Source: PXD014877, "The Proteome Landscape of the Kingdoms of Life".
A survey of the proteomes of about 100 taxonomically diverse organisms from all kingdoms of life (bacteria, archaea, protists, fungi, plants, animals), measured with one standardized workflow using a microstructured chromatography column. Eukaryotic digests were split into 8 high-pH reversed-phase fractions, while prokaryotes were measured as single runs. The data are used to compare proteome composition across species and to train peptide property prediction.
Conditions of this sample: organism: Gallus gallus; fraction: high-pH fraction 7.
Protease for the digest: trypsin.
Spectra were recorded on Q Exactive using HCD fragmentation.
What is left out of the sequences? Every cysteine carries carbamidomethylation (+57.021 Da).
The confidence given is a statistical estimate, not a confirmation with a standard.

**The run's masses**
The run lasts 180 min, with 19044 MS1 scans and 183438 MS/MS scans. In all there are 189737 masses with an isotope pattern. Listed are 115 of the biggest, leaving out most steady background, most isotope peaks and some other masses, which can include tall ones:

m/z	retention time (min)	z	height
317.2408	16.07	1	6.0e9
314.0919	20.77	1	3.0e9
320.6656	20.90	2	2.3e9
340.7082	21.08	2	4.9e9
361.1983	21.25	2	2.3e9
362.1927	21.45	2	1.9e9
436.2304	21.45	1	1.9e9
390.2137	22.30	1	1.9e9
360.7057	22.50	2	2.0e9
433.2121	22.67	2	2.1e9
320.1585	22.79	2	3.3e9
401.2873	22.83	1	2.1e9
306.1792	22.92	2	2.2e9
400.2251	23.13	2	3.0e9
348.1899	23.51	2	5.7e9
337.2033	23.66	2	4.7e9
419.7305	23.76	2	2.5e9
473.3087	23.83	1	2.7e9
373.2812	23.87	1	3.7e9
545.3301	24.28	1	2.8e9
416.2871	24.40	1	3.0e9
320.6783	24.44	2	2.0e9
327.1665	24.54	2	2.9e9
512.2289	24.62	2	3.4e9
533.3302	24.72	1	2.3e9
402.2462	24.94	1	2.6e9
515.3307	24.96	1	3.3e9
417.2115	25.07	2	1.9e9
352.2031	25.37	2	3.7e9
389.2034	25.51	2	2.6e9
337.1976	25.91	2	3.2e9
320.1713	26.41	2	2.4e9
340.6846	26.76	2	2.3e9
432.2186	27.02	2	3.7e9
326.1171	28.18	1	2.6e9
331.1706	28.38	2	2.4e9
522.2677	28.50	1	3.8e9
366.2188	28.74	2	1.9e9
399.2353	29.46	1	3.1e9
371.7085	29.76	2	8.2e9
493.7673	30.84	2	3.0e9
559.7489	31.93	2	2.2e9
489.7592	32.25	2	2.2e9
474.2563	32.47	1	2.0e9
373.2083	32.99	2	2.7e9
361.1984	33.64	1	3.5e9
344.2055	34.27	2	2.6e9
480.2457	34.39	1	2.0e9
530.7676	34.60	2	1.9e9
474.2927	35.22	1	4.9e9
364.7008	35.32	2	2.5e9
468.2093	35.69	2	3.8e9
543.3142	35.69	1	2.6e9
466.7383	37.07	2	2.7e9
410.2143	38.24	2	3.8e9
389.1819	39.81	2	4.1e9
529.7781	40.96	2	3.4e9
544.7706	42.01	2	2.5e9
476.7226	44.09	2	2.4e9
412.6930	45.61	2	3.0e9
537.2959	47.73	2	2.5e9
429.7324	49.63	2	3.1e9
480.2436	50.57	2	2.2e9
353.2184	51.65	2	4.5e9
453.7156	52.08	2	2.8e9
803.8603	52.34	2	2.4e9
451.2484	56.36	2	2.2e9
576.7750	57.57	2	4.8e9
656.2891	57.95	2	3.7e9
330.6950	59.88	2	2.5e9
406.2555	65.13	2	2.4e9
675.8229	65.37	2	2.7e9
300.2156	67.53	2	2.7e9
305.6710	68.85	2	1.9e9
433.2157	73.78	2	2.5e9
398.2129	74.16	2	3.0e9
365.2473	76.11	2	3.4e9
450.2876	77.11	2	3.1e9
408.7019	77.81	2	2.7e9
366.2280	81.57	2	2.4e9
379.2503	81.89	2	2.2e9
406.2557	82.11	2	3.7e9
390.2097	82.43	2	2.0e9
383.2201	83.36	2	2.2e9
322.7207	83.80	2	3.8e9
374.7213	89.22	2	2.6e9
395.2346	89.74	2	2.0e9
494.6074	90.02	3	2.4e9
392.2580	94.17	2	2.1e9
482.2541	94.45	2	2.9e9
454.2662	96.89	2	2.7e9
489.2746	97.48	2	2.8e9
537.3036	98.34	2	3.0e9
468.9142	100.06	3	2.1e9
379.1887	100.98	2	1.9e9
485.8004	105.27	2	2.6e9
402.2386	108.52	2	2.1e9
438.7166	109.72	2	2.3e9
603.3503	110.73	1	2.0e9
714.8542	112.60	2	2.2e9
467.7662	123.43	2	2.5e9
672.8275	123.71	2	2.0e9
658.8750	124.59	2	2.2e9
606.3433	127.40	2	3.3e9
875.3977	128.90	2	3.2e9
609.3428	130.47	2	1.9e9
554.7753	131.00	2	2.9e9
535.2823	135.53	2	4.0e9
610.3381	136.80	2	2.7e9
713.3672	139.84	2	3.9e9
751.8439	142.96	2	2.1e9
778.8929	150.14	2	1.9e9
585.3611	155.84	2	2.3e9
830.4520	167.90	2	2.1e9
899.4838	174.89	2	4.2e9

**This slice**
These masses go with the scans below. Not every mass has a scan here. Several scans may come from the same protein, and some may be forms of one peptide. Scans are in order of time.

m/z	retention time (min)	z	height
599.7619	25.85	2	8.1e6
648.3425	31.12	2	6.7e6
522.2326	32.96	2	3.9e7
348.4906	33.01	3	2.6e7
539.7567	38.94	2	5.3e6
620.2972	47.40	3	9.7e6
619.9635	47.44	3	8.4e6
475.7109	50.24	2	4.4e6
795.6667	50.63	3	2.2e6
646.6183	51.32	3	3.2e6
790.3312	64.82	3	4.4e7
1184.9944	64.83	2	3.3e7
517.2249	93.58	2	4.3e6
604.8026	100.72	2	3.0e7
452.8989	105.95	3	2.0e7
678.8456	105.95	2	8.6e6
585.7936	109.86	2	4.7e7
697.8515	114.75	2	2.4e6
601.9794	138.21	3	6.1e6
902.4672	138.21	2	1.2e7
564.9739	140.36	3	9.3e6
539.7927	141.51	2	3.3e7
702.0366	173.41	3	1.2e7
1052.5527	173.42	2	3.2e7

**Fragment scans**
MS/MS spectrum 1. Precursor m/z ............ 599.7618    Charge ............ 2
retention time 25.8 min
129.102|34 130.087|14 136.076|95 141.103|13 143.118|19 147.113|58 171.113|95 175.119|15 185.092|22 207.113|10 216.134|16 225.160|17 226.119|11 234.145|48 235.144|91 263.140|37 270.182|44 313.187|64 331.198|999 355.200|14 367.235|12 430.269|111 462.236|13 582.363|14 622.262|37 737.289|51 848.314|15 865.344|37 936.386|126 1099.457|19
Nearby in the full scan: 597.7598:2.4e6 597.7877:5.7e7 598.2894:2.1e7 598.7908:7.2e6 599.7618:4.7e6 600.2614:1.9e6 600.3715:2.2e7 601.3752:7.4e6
Labelled peaks: 136.076 Y immonium, 175.119 y1, 235.144 a2, 263.140 b2, 462.236 b4, 622.262 y5, 737.289 b6, 848.314 y7-NH3, 865.344 y7, 936.386 y8, 1099.457 y9
Top hit: VYAQDCGTER
Probability correct: 0.99

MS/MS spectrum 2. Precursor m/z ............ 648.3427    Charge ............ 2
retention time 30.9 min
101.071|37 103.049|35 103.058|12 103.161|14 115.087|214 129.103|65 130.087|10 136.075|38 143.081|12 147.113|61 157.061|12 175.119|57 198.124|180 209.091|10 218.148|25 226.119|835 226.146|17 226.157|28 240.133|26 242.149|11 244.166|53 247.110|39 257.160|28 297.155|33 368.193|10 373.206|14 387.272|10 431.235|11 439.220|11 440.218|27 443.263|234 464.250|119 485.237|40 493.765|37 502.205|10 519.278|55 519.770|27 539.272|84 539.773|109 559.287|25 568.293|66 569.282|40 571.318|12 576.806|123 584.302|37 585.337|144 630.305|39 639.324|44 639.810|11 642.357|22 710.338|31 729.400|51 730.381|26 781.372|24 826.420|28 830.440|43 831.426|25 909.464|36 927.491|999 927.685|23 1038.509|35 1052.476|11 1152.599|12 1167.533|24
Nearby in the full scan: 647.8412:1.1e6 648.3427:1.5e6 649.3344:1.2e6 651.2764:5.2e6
Labelled peaks: 101.071 Q immonium, 115.087 a2, 129.103 y1-H2O, 130.087 y1-NH3, 143.081 b2, 147.113 y1, 198.124 int. PQ-CO, 218.148 y2, 226.119 int. PQ, 240.133 b3, 297.155 int. APQ, 368.193 b4, 443.263 y4, 464.250 y9++, 485.237 int. PTSAQ, 519.278 y10-H2O++, 519.770 y10-NH3++, 568.293 y11-NH3++, 571.318 y5, 576.806 y11++, 639.324 parent-NH3++, 642.357 y6, 729.400 y7, 830.440 y8, 927.491 y9, 1038.509 y10-NH3, 1152.599 y11
Top hit: AAPQPTSAQPQAK as its M+1 isotope
Probability correct: 0.99

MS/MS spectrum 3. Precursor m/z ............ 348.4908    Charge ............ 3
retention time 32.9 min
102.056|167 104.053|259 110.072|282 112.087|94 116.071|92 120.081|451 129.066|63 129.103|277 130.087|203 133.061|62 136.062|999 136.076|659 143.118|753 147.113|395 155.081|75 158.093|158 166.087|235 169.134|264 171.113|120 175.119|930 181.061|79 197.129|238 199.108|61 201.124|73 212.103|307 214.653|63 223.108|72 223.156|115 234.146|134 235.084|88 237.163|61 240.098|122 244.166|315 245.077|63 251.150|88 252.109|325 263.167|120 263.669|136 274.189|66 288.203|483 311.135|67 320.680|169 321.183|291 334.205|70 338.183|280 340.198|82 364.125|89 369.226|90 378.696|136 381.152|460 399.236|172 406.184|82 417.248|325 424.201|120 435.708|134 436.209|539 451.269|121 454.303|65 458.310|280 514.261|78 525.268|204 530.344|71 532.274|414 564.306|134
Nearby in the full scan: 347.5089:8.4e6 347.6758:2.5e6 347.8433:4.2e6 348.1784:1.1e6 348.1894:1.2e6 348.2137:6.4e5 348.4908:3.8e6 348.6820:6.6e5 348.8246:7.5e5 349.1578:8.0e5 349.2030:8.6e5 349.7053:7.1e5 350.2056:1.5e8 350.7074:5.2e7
Labelled peaks: 102.056 E immonium, 104.053 M immonium, 110.072 H immonium, 112.087 R-NH3 immonium, 158.093 y1-NH3, 175.119 y1, 235.084 b2-NH3, 252.109 b2, 288.203 y2, 364.125 b3-NH3, 381.152 b3, 399.236 y3-H2O, 417.248 y3, 514.261 y4-H2O, 532.274 y4
Top hit: NHEMDEIR
Probability correct: 0.95

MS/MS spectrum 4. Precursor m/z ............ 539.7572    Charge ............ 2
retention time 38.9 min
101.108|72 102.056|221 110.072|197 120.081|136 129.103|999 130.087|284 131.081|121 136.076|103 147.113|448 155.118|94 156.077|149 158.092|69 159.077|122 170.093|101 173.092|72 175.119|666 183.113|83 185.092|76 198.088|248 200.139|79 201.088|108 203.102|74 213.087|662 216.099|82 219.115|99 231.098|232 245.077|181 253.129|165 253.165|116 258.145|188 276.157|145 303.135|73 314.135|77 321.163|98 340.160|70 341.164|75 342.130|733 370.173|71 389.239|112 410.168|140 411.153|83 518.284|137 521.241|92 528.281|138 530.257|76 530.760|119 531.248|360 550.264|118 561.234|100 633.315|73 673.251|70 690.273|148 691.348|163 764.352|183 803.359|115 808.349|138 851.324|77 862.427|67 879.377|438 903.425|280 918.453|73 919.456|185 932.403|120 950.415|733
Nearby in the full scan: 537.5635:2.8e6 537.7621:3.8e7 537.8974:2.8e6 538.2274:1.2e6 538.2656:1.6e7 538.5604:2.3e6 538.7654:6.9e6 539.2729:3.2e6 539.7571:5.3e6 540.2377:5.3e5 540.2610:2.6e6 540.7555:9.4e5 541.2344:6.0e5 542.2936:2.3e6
Labelled peaks: 101.108 a1, 102.056 E immonium, 129.103 y1-H2O, 130.087 y1-NH3, 147.113 y1, 183.113 b2-NH3, 200.139 b2, 258.145 y2-H2O, 276.157 y2, 389.239 y3, 518.284 y4, 530.760 parent-H2O++, 531.248 parent-NH3++, 561.234 b5, 633.315 y5, 673.251 b6-NH3, 690.273 b6, 764.352 y6, 803.359 b7, 879.377 y7, 932.403 b8, 950.415 y8
Top hit: KADMDELEK
Probability correct: 0.99

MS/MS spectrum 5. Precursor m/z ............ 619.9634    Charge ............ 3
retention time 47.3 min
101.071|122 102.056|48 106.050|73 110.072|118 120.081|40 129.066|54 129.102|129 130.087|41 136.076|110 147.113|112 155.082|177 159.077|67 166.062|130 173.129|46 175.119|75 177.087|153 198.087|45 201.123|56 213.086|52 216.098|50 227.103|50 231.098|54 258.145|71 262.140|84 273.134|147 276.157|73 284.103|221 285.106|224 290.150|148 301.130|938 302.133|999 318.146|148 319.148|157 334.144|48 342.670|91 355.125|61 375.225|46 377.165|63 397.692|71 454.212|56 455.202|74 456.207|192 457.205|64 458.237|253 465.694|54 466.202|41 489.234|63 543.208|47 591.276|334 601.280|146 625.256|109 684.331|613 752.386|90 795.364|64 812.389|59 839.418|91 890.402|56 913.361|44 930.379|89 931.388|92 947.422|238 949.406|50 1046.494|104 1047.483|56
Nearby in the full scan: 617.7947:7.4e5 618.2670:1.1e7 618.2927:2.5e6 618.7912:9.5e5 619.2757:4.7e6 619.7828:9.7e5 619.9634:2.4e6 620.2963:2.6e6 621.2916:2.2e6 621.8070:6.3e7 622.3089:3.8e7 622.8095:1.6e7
Labelled peaks: 101.071 Q immonium, 102.056 E immonium, 110.072 H immonium, 175.119 y1, 342.670 y6++, 397.692 y7-H2O++, 458.237 y4, 625.256 b6, 684.331 y6, 795.364 y7-NH3, 812.389 y7, 890.402 b9, 947.422 b10, 1046.494 b11
Top hit: AAEEHSPPAGVQPEPGER
Probability correct: 0.90

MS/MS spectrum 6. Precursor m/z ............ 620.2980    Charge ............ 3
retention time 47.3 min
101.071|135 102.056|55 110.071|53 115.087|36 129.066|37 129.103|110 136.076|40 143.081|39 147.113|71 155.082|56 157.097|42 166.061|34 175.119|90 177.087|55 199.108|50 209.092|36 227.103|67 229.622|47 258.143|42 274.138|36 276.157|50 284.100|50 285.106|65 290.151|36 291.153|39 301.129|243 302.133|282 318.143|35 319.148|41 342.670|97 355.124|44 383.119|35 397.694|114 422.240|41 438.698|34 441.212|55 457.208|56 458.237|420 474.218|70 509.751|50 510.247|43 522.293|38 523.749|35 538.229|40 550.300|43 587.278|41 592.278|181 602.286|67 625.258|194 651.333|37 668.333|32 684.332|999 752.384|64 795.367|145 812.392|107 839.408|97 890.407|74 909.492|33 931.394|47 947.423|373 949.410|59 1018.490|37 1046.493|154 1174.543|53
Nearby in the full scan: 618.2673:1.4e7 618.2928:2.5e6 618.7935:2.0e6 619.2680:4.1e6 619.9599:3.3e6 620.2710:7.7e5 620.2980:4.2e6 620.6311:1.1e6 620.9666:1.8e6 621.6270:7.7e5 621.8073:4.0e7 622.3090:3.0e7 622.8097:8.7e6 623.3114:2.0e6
Labelled peaks: 101.071 Q immonium, 102.056 E immonium, 110.071 H immonium, 115.087 a2, 129.066 int. AG, 129.103 int. GV-CO, 143.081 b2, 155.082 int. PG, 157.097 int. GV, 175.119 y1, 199.108 int. PE-CO, 209.092 int. PE-H2O, 227.103 int. PE, 229.622 y4++, 342.670 y6++, 397.694 y7-H2O++, 422.240 int. PPAGV, 441.212 y4-NH3, 458.237 y4, 474.218 b10++, 523.749 b11++, 538.229 b5, 550.300 int. PPAGVQ, 587.278 y5, 625.258 b6, 684.332 y6, 795.367 y7-NH3, 812.392 y7, 890.407 b9, 947.423 b10, 1046.493 b11, 1174.543 b12
Top hit: AAEEHSPPAGVQPEPGER as its M+1 isotope
Probability correct: 0.99

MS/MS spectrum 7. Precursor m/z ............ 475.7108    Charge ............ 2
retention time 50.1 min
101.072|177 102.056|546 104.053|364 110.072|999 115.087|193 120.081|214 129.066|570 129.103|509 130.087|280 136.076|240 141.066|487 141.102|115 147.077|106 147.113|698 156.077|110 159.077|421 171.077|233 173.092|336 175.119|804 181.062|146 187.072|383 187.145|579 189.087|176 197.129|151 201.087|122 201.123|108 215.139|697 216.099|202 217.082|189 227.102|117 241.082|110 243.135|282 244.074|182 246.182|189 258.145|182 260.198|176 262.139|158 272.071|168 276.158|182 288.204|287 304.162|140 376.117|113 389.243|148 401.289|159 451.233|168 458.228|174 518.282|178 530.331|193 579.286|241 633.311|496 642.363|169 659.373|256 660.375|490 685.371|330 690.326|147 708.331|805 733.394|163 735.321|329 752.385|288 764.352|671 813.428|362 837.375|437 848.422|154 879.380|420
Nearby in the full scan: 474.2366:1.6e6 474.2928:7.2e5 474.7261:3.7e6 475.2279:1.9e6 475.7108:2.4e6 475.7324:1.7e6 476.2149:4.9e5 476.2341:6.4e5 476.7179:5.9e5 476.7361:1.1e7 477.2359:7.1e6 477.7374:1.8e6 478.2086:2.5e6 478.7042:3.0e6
Compared with scan 4, this peptide measures about 128.09 Da lighter. The peaks in common include scan 4's y1, y2, y3, y4, y5, y6 and y7.
Labelled peaks: 102.056 E immonium, 104.053 M immonium, 129.103 y1-H2O, 130.087 y1-NH3, 147.113 y1, 159.077 a2, 187.072 b2, 258.145 y2-H2O, 276.158 y2, 376.117 int. MDE, 389.243 y3, 518.282 y4, 633.311 y5, 764.352 y6, 879.380 y7
Top hit: ADMDELEK
Probability correct: 0.99

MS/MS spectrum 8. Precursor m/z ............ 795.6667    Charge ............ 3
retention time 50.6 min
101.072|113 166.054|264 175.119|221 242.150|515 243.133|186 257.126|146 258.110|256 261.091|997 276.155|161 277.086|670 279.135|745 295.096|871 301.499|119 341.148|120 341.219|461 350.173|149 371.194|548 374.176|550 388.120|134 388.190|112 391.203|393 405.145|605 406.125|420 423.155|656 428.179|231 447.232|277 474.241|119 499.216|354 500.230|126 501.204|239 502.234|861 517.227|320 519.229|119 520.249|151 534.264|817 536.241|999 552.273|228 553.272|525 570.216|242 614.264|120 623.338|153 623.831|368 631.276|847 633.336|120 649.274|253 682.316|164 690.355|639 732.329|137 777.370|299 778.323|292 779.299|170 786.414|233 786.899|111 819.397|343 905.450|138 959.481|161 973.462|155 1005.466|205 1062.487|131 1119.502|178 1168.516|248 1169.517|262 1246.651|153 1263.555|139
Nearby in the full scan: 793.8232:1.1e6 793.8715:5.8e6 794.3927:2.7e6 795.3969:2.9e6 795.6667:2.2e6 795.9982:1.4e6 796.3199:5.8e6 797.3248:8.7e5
Labelled peaks: 101.072 Q immonium, 175.119 y1, 447.232 y4, 534.264 y5, 633.336 y6, 690.355 y7, 819.397 y8, 1005.466 y10, 1062.487 y11, 1119.502 y12, 1263.555 y14
Top hit: GTM[Oxidation]DDISQEEGSGGGEEGVSGSQR
Probability correct: 0.90

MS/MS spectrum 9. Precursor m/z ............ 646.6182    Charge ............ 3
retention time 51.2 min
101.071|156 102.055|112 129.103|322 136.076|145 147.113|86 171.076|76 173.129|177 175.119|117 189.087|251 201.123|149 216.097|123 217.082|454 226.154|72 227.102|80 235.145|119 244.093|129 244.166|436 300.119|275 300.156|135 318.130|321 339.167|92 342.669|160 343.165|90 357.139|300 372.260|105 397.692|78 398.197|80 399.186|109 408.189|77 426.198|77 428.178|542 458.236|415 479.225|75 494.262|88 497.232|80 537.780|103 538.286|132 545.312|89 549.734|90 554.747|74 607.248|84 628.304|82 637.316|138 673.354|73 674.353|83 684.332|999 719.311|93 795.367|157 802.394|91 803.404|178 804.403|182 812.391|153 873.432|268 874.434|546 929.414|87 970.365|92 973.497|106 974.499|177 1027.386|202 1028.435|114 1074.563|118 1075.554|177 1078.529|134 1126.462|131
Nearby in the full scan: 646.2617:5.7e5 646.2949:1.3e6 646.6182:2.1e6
Relative to scan 5, the neutral mass is about 79.96 Da heavier. Recurring here: scan 5's y1, y4, y6, y6++ and y7. Moved by the same mass: that scan's b9 to 970.365, b10 to 1027.386, b11 to 1126.462.
Labelled peaks: 101.071 Q immonium, 102.055 E immonium, 175.119 y1, 342.669 y6++, 397.692 y7-H2O++, 398.197 y7-H2O++ isotope, 458.236 y4, 607.248 b6-H3PO4, 684.332 y6, 795.367 y7-NH3, 812.391 y7, 929.414 b10-H3PO4, 970.365 b9, 1027.386 b10, 1126.462 b11
Top hit: AAEEHS[Phospho]PPAGVQPEPGER
Probability correct: 0.85

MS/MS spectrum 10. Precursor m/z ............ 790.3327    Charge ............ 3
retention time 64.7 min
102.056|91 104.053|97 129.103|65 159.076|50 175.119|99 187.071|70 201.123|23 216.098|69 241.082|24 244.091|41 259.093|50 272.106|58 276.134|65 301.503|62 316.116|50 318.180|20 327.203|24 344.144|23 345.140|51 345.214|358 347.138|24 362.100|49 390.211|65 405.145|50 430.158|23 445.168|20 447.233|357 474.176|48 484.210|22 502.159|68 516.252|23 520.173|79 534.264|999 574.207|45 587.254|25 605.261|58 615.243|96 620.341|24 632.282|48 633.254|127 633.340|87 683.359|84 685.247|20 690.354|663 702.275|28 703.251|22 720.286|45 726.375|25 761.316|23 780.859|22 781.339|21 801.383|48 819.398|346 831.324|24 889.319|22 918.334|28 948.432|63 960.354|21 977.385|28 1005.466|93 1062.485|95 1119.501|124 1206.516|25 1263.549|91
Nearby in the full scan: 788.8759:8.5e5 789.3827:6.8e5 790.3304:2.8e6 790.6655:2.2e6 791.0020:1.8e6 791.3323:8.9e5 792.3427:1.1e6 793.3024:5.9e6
Against scan 8, this peptide measures about 16.00 Da lighter. Shared peaks include that scan's y5, y6, y7, y8, y10, y11, y12 and y14.
Labelled peaks: 102.056 E immonium, 104.053 M immonium, 159.076 b2, 175.119 y1, 187.071 int. EG, 201.123 int. IS, 216.098 int. SQ, 241.082 int. EE-H2O, 244.091 int. GGE, 259.093 int. EE, 272.106 b3-H2O, 316.116 int. EEG, 344.144 int. DDI, 345.140 int. SQE, 362.100 int. MDD, 390.211 y3, 405.145 b4, 447.233 y4, 502.159 b5-H2O, 516.252 y5-H2O, 520.173 b5, 534.264 y5, 605.261 a6, 615.243 b6-H2O, 632.282 y14++, 633.254 b6, 633.340 y6, 690.354 y7, 702.275 b7-H2O, 720.286 b7, 761.316 y16++, 801.383 y8-H2O, 819.398 y8, 831.324 b8-NH3, 948.432 y9, 960.354 b9-NH3, 977.385 b9, 1005.466 y10, 1062.485 y11, 1119.501 y12, 1206.516 y13, 1263.549 y14
Top hit: GTMDDISQEEGSGGGEEGVSGSQR
Probability correct: 0.99

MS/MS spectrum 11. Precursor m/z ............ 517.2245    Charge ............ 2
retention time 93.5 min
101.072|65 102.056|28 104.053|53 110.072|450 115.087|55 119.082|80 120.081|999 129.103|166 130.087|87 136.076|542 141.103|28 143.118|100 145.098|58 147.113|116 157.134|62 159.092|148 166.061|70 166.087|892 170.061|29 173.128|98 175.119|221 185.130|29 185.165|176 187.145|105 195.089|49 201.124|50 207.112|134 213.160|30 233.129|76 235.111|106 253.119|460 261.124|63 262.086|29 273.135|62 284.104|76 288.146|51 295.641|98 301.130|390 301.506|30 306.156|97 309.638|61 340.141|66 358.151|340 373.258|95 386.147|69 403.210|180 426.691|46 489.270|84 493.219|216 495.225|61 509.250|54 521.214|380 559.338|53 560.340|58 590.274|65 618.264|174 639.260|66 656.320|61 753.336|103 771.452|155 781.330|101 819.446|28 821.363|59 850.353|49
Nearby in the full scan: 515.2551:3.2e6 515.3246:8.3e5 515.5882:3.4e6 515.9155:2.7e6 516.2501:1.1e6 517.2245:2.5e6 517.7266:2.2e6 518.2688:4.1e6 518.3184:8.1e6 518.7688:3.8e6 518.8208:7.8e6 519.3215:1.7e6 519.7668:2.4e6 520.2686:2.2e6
Labelled peaks: 110.072 H immonium, 120.081 F immonium, 136.076 Y immonium, 166.087 y1, 195.089 int. HG, 233.129 int. YP-CO, 235.111 y2-H2O, 253.119 y2, 261.124 int. YP, 273.135 a2, 301.130 b2, 309.638 b5++, 340.141 b3-H2O, 358.151 b3, 426.691 y7-H2O++, 493.219 a4, 495.225 y4-H2O, 521.214 b4, 590.274 a5, 618.264 b5, 753.336 a6, 781.330 b6, 850.353 b7-H2O
Top hit: YHGYPYSF
Probability correct: 0.99

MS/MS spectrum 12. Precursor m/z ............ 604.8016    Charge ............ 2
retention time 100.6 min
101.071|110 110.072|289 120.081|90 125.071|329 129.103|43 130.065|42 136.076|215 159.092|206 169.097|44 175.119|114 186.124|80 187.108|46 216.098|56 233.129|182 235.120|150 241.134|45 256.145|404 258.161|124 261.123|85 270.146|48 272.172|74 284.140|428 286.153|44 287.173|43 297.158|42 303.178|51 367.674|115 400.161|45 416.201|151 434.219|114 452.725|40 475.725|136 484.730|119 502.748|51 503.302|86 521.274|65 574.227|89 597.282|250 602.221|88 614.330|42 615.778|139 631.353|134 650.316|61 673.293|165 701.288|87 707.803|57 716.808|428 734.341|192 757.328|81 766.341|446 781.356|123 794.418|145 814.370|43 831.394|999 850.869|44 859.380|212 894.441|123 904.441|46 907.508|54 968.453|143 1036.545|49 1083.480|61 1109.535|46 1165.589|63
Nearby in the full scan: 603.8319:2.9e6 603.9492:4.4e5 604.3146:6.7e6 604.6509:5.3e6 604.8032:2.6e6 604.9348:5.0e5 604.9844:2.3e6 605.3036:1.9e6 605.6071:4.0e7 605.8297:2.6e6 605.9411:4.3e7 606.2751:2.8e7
Labelled peaks: 101.071 Q immonium, 129.103 y1-H2O, 159.092 W immonium, 169.097 b2-H2O, 187.108 b2, 287.173 a3, 297.158 b3-H2O, 502.748 y8-H2O++, 521.274 y4, 650.316 y5, 781.356 y6, 894.441 y7, 1109.535 y9
Top hit: VSQLMEWTSK
Probability correct: 0.90

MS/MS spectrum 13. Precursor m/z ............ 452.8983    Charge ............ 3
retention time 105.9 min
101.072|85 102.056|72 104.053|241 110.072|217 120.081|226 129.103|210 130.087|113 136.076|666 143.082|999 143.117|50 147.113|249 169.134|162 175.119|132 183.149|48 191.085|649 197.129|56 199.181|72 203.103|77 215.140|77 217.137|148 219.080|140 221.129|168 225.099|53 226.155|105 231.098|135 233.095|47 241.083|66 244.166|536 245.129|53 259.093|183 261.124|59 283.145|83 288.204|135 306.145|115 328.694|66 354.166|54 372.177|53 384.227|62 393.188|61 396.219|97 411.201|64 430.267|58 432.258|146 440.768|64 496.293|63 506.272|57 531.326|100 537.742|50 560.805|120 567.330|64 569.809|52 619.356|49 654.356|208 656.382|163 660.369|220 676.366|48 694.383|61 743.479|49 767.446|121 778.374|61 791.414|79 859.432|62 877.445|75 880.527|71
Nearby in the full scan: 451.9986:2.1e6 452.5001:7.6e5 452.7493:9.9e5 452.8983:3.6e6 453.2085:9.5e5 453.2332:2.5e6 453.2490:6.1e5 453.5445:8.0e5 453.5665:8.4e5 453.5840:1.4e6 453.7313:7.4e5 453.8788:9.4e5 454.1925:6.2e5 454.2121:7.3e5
Labelled peaks: 102.056 E immonium, 104.053 M immonium, 110.072 H immonium, 129.103 y1-H2O, 130.087 y1-NH3, 147.113 y1, 191.085 a2, 219.080 b2, 226.155 y2-H2O, 244.166 y2, 354.166 int. EEL-H2O, 372.177 int. EEL, 384.227 y7++, 411.201 int. SHSV, 430.267 y4, 432.258 y8-NH3++, 440.768 y8++, 560.805 y10-H2O++, 567.330 y5, 569.809 y10++, 654.356 y6, 767.446 y7, 880.527 y8
Top hit: SMEELLSHSVPK
Probability correct: 0.99

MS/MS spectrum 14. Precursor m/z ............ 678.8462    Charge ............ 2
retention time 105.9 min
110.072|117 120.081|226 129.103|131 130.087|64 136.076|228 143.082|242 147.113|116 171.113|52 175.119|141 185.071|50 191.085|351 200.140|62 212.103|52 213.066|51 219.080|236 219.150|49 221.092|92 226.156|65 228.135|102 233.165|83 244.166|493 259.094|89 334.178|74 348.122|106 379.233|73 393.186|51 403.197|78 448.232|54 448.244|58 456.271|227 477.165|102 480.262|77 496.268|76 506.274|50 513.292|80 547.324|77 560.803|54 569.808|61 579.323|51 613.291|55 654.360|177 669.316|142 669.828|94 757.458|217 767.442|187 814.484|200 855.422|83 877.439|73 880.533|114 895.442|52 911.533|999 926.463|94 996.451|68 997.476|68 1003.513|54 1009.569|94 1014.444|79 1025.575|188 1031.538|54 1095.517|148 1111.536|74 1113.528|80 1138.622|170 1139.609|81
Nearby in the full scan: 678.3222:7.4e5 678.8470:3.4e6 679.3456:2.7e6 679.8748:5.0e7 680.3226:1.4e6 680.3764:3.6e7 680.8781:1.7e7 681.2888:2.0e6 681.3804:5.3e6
The same neutral mass as scan 13, in a different charge state and at about the same time. The peaks in common include that scan's b2, y1, y2, y6, y7, y8 and y10++.
Labelled peaks: 110.072 H immonium, 129.103 y1-H2O, 130.087 y1-NH3, 147.113 y1, 191.085 a2, 219.080 b2, 226.156 y2-H2O, 244.166 y2, 348.122 b3, 477.165 b4, 560.803 y10-H2O++, 569.808 y10++, 654.360 y6, 767.442 y7, 880.533 y8, 996.451 b9-H2O, 1009.569 y9, 1014.444 b9, 1095.517 b10-H2O, 1113.528 b10, 1138.622 y10
Top hit: SMEELLSHSVPK
Probability correct: 0.99

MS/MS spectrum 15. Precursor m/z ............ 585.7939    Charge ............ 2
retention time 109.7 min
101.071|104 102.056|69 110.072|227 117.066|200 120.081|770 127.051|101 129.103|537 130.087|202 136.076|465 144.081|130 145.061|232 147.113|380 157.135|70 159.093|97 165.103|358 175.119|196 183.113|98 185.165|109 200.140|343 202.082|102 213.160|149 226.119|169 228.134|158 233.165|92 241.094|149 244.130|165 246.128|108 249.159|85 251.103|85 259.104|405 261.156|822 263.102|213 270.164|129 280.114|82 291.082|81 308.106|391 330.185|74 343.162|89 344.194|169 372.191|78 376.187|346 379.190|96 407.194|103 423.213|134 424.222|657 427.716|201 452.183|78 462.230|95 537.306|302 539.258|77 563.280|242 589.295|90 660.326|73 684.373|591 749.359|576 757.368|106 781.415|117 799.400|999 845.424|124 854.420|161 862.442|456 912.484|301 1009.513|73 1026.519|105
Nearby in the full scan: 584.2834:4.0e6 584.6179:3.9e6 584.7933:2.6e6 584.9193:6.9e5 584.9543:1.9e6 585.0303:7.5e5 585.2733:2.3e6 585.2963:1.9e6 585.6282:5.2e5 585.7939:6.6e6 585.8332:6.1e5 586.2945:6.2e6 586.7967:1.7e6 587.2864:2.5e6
Labelled peaks: 117.066 a2, 120.081 F immonium, 127.051 b2-H2O, 129.103 y1-H2O, 130.087 y1-NH3, 136.076 Y immonium, 145.061 b2, 147.113 y1, 200.140 int. NL-CO, 202.082 int. SN, 228.134 int. NL, 241.094 b3-H2O, 244.130 y2-NH3, 259.104 b3, 261.156 y2, 263.102 int. DF, 343.162 int. NLD, 344.194 a4, 372.191 b4, 376.187 int. LDF, 407.194 y3-NH3, 424.222 y3, 537.306 y4, 684.373 y5, 799.400 y6, 912.484 y7, 1026.519 y8
Top hit: GSNLDFLYNK
Probability correct: 0.99

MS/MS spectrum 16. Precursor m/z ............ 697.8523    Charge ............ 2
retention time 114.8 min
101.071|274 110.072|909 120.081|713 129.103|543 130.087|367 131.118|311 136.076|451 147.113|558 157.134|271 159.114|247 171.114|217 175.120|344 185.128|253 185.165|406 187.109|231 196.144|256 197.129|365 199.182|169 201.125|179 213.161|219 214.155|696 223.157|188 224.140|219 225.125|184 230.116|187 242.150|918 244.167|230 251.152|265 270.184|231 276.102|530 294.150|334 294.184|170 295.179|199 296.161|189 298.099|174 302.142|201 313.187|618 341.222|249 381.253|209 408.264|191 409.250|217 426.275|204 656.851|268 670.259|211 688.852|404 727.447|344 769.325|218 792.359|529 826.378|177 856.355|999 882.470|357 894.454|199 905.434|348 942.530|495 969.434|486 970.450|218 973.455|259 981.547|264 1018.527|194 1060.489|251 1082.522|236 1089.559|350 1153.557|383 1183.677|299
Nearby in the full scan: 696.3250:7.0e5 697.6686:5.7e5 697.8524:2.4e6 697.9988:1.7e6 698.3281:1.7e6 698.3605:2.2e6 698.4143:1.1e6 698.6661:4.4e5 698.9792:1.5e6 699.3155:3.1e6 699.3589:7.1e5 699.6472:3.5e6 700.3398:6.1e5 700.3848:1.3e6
Labelled peaks: 101.071 a1, 129.103 y1-H2O, 130.087 y1-NH3, 147.113 y1, 214.155 a2, 224.140 b2-H2O, 225.125 b2-NH3, 242.150 b2, 294.150 y2, 295.179 b3-H2O, 296.161 b3-NH3, 313.187 b3, 408.264 b4-H2O, 409.250 b4-NH3, 426.275 b4, 670.259 y5, 688.852 parent-H2O++, 769.325 y6, 792.359 y7-CH4SO, 856.355 y7, 969.434 y8, 1018.527 y9-CH4SO, 1082.522 y9, 1089.559 y10-CH4SO, 1153.557 y10
Top hit: QLALISVCTDM[Oxidation]K
Probability correct: 0.99

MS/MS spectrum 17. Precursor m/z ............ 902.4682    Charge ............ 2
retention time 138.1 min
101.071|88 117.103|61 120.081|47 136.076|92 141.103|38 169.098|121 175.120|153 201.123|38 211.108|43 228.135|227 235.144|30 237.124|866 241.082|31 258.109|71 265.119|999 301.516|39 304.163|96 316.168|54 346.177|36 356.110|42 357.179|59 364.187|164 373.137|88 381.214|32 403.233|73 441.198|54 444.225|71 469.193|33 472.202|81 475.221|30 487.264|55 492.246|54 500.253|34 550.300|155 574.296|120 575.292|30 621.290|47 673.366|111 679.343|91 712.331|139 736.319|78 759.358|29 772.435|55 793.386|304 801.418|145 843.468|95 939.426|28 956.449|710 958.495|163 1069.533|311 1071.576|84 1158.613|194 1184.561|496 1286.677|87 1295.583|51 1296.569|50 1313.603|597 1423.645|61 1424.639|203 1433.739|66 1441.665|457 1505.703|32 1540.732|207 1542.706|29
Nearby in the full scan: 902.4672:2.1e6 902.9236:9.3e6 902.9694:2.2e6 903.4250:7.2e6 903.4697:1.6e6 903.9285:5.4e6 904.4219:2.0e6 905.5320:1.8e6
Labelled peaks: 101.071 Q immonium, 120.081 F immonium, 175.120 y1, 487.264 y5, 500.253 b5-H2O, 574.296 y6, 673.366 y7, 772.435 y8, 801.418 y16++, 843.468 y9, 958.495 y10, 1071.576 y11, 1158.613 y12, 1286.677 y13, 1433.739 y14
Top hit: TTPAFQSLDAVVSGPSAR
Probability correct: 0.99

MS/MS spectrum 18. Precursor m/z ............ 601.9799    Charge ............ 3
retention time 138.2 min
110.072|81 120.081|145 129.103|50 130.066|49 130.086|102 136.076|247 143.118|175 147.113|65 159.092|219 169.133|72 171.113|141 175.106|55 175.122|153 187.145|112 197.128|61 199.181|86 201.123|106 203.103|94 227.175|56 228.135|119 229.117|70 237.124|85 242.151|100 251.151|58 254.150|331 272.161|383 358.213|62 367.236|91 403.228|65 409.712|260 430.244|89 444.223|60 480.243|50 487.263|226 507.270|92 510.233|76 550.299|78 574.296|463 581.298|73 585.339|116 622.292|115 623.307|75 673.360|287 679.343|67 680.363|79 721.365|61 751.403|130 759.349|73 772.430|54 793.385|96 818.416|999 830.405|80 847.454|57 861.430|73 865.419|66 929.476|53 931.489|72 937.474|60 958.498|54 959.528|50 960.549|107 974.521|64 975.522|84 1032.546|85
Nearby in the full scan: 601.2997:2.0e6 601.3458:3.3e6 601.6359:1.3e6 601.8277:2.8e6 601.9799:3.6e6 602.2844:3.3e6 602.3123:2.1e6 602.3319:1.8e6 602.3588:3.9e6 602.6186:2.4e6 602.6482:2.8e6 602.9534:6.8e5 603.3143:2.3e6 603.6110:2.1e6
The same neutral mass as scan 17, at another charge and at about the same time. Recurring here: scan 17's y1, y5, y6, y7, y8 and y10.
Labelled peaks: 120.081 F immonium, 175.106 a2, 175.122 y1, 203.103 b2, 272.161 a3, 430.244 y4, 444.223 int. PAFQ, 487.263 y5, 574.296 y6, 673.360 y7, 772.430 y8, 958.498 y10
Top hit: TTPAFQSLDAVVSGPSAR
Probability correct: 0.90

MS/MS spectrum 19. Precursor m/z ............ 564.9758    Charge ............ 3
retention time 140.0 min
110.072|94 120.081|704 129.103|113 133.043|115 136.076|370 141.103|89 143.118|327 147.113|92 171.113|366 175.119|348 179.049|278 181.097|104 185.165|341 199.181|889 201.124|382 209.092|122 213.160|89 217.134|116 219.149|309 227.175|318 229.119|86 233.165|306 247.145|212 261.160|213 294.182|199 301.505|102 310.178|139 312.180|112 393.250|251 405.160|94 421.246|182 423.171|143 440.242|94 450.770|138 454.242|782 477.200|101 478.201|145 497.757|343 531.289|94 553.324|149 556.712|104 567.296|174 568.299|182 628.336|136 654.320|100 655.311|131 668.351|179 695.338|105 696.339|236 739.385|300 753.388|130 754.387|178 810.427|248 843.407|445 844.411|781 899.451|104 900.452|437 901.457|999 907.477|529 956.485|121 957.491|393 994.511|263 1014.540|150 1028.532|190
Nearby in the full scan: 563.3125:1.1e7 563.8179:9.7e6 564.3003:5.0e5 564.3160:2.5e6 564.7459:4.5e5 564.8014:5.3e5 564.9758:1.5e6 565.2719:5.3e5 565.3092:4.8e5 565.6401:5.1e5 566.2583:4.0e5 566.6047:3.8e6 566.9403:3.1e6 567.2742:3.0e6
Labelled peaks: 110.072 H immonium, 120.081 F immonium, 175.119 y1, 209.092 b2-H2O, 312.180 y2, 421.246 b4-H2O, 440.242 y3, 454.242 y8++, 497.757 y9++, 553.324 y4, 668.351 y5, 739.385 y6, 810.427 y7, 907.477 y8, 994.511 y9
Top hit: EPLVFLSPAADIQHR
Probability correct: 0.99

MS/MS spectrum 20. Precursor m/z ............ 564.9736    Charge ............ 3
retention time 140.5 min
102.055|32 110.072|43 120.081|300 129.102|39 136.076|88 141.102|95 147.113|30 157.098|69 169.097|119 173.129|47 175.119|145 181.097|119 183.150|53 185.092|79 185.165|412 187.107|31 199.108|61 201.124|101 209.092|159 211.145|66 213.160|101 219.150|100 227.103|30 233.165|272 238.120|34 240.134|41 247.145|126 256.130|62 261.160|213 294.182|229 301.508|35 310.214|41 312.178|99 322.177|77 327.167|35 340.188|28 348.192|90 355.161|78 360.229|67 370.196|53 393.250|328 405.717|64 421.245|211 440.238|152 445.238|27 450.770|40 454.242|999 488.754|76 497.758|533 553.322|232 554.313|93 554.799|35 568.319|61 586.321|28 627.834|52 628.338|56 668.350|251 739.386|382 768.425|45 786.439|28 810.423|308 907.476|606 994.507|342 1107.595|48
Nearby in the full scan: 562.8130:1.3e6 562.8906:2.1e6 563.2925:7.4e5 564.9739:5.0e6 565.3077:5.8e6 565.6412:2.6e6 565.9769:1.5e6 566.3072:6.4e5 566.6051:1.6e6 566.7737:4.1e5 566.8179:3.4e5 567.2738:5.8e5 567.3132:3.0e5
Same precursor as scan 19. Shared peaks include that scan's y4, y5, y6, y7, y8, y8++, y9 and y9++.
Labelled peaks: 102.055 a1, 110.072 H immonium, 120.081 F immonium, 141.102 int. PA-CO, 157.098 int. SP-CO, 169.097 int. PA, 173.129 int. LS-CO, 175.119 y1, 183.150 int. PL-CO, 185.092 int. SP, 185.165 int. LV-CO, 199.108 a2, 201.124 int. LS, 209.092 b2-H2O, 211.145 int. PL, 213.160 int. LV, 219.150 int. VF-CO, 227.103 b2, 233.165 int. FL-CO, 238.120 int. SPA-H2O, 240.134 int. PAA, 247.145 int. VF, 256.130 int. SPA, 261.160 int. FL, 310.214 int. PLV, 312.178 y2, 322.177 b3-H2O, 327.167 int. SPAA, 340.188 b3, 348.192 int. FLS, 355.161 int. PAAD, 360.229 int. LVF, 370.196 y6++, 405.717 y7++, 421.245 b4-H2O, 440.238 y3, 445.238 y8-H2O++, 454.242 y8++, 488.754 y9-H2O++, 497.758 y9++, 553.322 y4, 568.319 b5-H2O, 586.321 b5, 627.834 y11++, 628.338 y11++ isotope, 668.350 y5, 739.386 y6, 768.425 b7-H2O, 786.439 b7, 810.423 y7, 907.476 y8, 994.507 y9, 1107.595 y10
Top hit: EPLVFLSPAADIQHR
Probability correct: 0.99

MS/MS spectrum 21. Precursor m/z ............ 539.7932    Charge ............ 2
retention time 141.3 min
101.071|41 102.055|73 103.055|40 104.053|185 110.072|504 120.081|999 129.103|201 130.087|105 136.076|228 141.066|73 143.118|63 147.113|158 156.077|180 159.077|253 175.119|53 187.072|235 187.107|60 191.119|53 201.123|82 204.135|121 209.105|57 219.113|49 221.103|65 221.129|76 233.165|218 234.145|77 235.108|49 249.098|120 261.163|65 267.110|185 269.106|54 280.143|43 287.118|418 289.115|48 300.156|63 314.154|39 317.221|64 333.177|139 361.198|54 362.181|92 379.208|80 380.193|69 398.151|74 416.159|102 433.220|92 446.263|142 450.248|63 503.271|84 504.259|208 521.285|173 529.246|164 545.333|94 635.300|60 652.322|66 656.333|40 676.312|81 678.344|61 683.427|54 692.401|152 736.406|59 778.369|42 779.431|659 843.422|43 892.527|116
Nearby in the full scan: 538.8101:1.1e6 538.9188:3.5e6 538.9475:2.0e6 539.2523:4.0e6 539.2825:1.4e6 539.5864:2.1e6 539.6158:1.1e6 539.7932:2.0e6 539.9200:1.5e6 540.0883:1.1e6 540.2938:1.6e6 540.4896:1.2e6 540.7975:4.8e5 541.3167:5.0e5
Labelled peaks: 102.055 E immonium, 120.081 F immonium, 129.103 y1-H2O, 130.087 y1-NH3, 147.113 y1, 159.077 a2, 187.072 b2, 300.156 b3, 333.177 y3, 446.263 y4, 545.333 y5, 692.401 y6, 779.431 y7
Top hit: DAISFVLGEK
Probability correct: 0.99

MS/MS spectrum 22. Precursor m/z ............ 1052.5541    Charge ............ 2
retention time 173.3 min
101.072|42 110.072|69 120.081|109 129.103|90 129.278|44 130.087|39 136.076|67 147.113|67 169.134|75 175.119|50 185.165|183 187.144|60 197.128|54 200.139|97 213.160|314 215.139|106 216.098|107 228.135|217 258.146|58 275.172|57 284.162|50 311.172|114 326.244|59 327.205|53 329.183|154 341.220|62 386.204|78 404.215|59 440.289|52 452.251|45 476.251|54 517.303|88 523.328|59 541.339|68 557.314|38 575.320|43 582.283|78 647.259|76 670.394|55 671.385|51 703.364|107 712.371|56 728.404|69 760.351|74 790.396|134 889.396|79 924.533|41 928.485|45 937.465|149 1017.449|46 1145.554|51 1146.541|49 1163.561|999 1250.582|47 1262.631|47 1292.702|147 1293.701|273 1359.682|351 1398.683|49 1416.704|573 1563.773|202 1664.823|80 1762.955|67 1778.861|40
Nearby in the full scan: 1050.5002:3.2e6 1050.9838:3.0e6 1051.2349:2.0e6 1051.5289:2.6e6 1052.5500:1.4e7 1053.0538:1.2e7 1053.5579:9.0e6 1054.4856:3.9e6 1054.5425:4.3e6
Labelled peaks: 101.072 Q immonium, 120.081 F immonium, 129.103 y1-H2O, 130.087 y1-NH3, 147.113 y1, 169.134 int. PV-CO, 185.165 a2, 197.128 int. PV, 200.139 int. LN-CO, 213.160 b2, 216.098 int. NT, 228.135 int. LN, 258.146 y2-NH3, 275.172 y2, 311.172 int. LNT-H2O, 326.244 b3, 327.205 int. VLN, 329.183 int. LNT, 386.204 y3-H2O, 404.215 y3, 440.289 b4, 476.251 int. LNTF, 517.303 y4, 523.328 b5-H2O, 541.339 b5, 582.283 y10++, 670.394 b6-H2O, 671.385 b6-NH3, 703.364 y6, 728.404 b7-NH3, 790.396 y7, 937.465 y8, 1145.554 y10-H2O, 1146.541 y10-NH3, 1163.561 y10, 1262.631 y11, 1359.682 y12, 1398.683 y13-H2O, 1416.704 y13, 1563.773 y14, 1664.823 y15, 1778.861 y16
Top hit: LVLNTFGPVPEFSGEIEQK
Probability correct: 0.99

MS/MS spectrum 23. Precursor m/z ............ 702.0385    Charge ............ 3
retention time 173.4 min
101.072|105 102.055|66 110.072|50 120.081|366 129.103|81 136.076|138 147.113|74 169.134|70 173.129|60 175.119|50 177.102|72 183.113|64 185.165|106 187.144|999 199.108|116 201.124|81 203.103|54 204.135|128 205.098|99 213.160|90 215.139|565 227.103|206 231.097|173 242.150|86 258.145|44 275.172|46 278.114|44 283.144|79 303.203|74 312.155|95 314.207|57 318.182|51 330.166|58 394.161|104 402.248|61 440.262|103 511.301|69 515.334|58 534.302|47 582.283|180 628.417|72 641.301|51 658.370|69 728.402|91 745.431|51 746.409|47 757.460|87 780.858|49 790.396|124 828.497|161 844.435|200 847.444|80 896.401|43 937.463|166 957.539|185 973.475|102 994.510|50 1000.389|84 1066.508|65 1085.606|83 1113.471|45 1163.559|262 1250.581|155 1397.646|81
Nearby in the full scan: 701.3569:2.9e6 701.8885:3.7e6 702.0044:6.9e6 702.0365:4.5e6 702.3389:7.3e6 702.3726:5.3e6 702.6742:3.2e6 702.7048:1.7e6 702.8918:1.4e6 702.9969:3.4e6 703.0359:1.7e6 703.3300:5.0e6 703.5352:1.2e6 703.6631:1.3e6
The same neutral mass as scan 22, at another charge and at about the same time. Shared peaks include that scan's b2, y1, y2, y7, y8, y10 and y10++.
Labelled peaks: 101.072 Q immonium, 102.055 E immonium, 120.081 F immonium, 129.103 y1-H2O, 147.113 y1, 185.165 a2, 213.160 b2, 258.145 y2-NH3, 275.172 y2, 582.283 y10++, 728.402 b7-NH3, 745.431 b7, 790.396 y7, 937.463 y8, 1066.508 y9, 1163.559 y10
Top hit: LVLNTFGPVPEFSGEIEQK
Probability correct: 0.90

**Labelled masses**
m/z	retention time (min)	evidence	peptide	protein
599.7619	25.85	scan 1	VYAQDCGTER	SMC1
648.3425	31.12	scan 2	AAPQPTSAQPQAK as its M+1 isotope	AAK1
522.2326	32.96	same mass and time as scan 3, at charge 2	NHEMDEIR	SMC1
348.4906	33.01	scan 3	NHEMDEIR	SMC1
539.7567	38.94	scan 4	KADMDELEK	SMC1
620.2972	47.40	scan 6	AAEEHSPPAGVQPEPGER as its M+1 isotope	AAK1
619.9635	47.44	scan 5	AAEEHSPPAGVQPEPGER	AAK1
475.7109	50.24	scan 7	ADMDELEK	SMC1
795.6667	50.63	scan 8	GTM[Oxidation]DDISQEEGSGGGEEGVSGSQR	SMC1
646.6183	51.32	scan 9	AAEEHS[Phospho]PPAGVQPEPGER	AAK1
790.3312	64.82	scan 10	GTMDDISQEEGSGGGEEGVSGSQR	SMC1
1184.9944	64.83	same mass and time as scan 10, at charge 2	GTMDDISQEEGSGGGEEGVSGSQR	SMC1
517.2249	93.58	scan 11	YHGYPYSF	MAGT1 (or a close relative)
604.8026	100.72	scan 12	VSQLMEWTSK	MAGT1
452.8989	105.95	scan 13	SMEELLSHSVPK	AAK1
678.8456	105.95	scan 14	SMEELLSHSVPK	AAK1
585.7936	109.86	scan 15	GSNLDFLYNK	MAGT1
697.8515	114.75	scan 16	QLALISVCTDM[Oxidation]K	CRYL1
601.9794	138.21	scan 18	TTPAFQSLDAVVSGPSAR	AAK1
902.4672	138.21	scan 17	TTPAFQSLDAVVSGPSAR	AAK1
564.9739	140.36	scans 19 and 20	EPLVFLSPAADIQHR	AAK1
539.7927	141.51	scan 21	DAISFVLGEK	SMC1 (or a close relative)
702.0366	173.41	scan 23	LVLNTFGPVPEFSGEIEQK	CRYL1
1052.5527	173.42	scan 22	LVLNTFGPVPEFSGEIEQK	CRYL1

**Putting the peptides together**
- Scans 1, 3, 4, 7, 8, 10 and 21: 6 peptides of Structural maintenance of chromosomes protein (SMC1, Q8AWB7). These scans cover residues 43-52, 83-92, 330-338, 888-895 and 945-968 of its 1234 residues. 1 of the peptides could also come from a close relative.
- Scans 2, 5, 6, 9, 13, 14, 17, 18, 19 and 20: 5 peptides of non-specific serine/threonine protein kinase (AAK1, A0A8V0Z2Z3). These scans cover residues 424-436, 1097-1141 and 1161-1178 of its 1274 residues.
- Scans 11, 12 and 15: 3 peptides of Dolichyl-diphosphooligosaccharide--protein glycosyltransferase subunit MAGT1 (MAGT1, Q5ZJ06). These scans cover residues 34-43, 200-209 and 318-325 of its 328 residues. 1 of the peptides could also come from a close relative.
- Scans 16, 22 and 23: 2 peptides of L-gulonate 3-dehydrogenase (CRYL1, A0A8V0XPP8). These scans cover residues 96-107 and 286-304 of its 344 residues.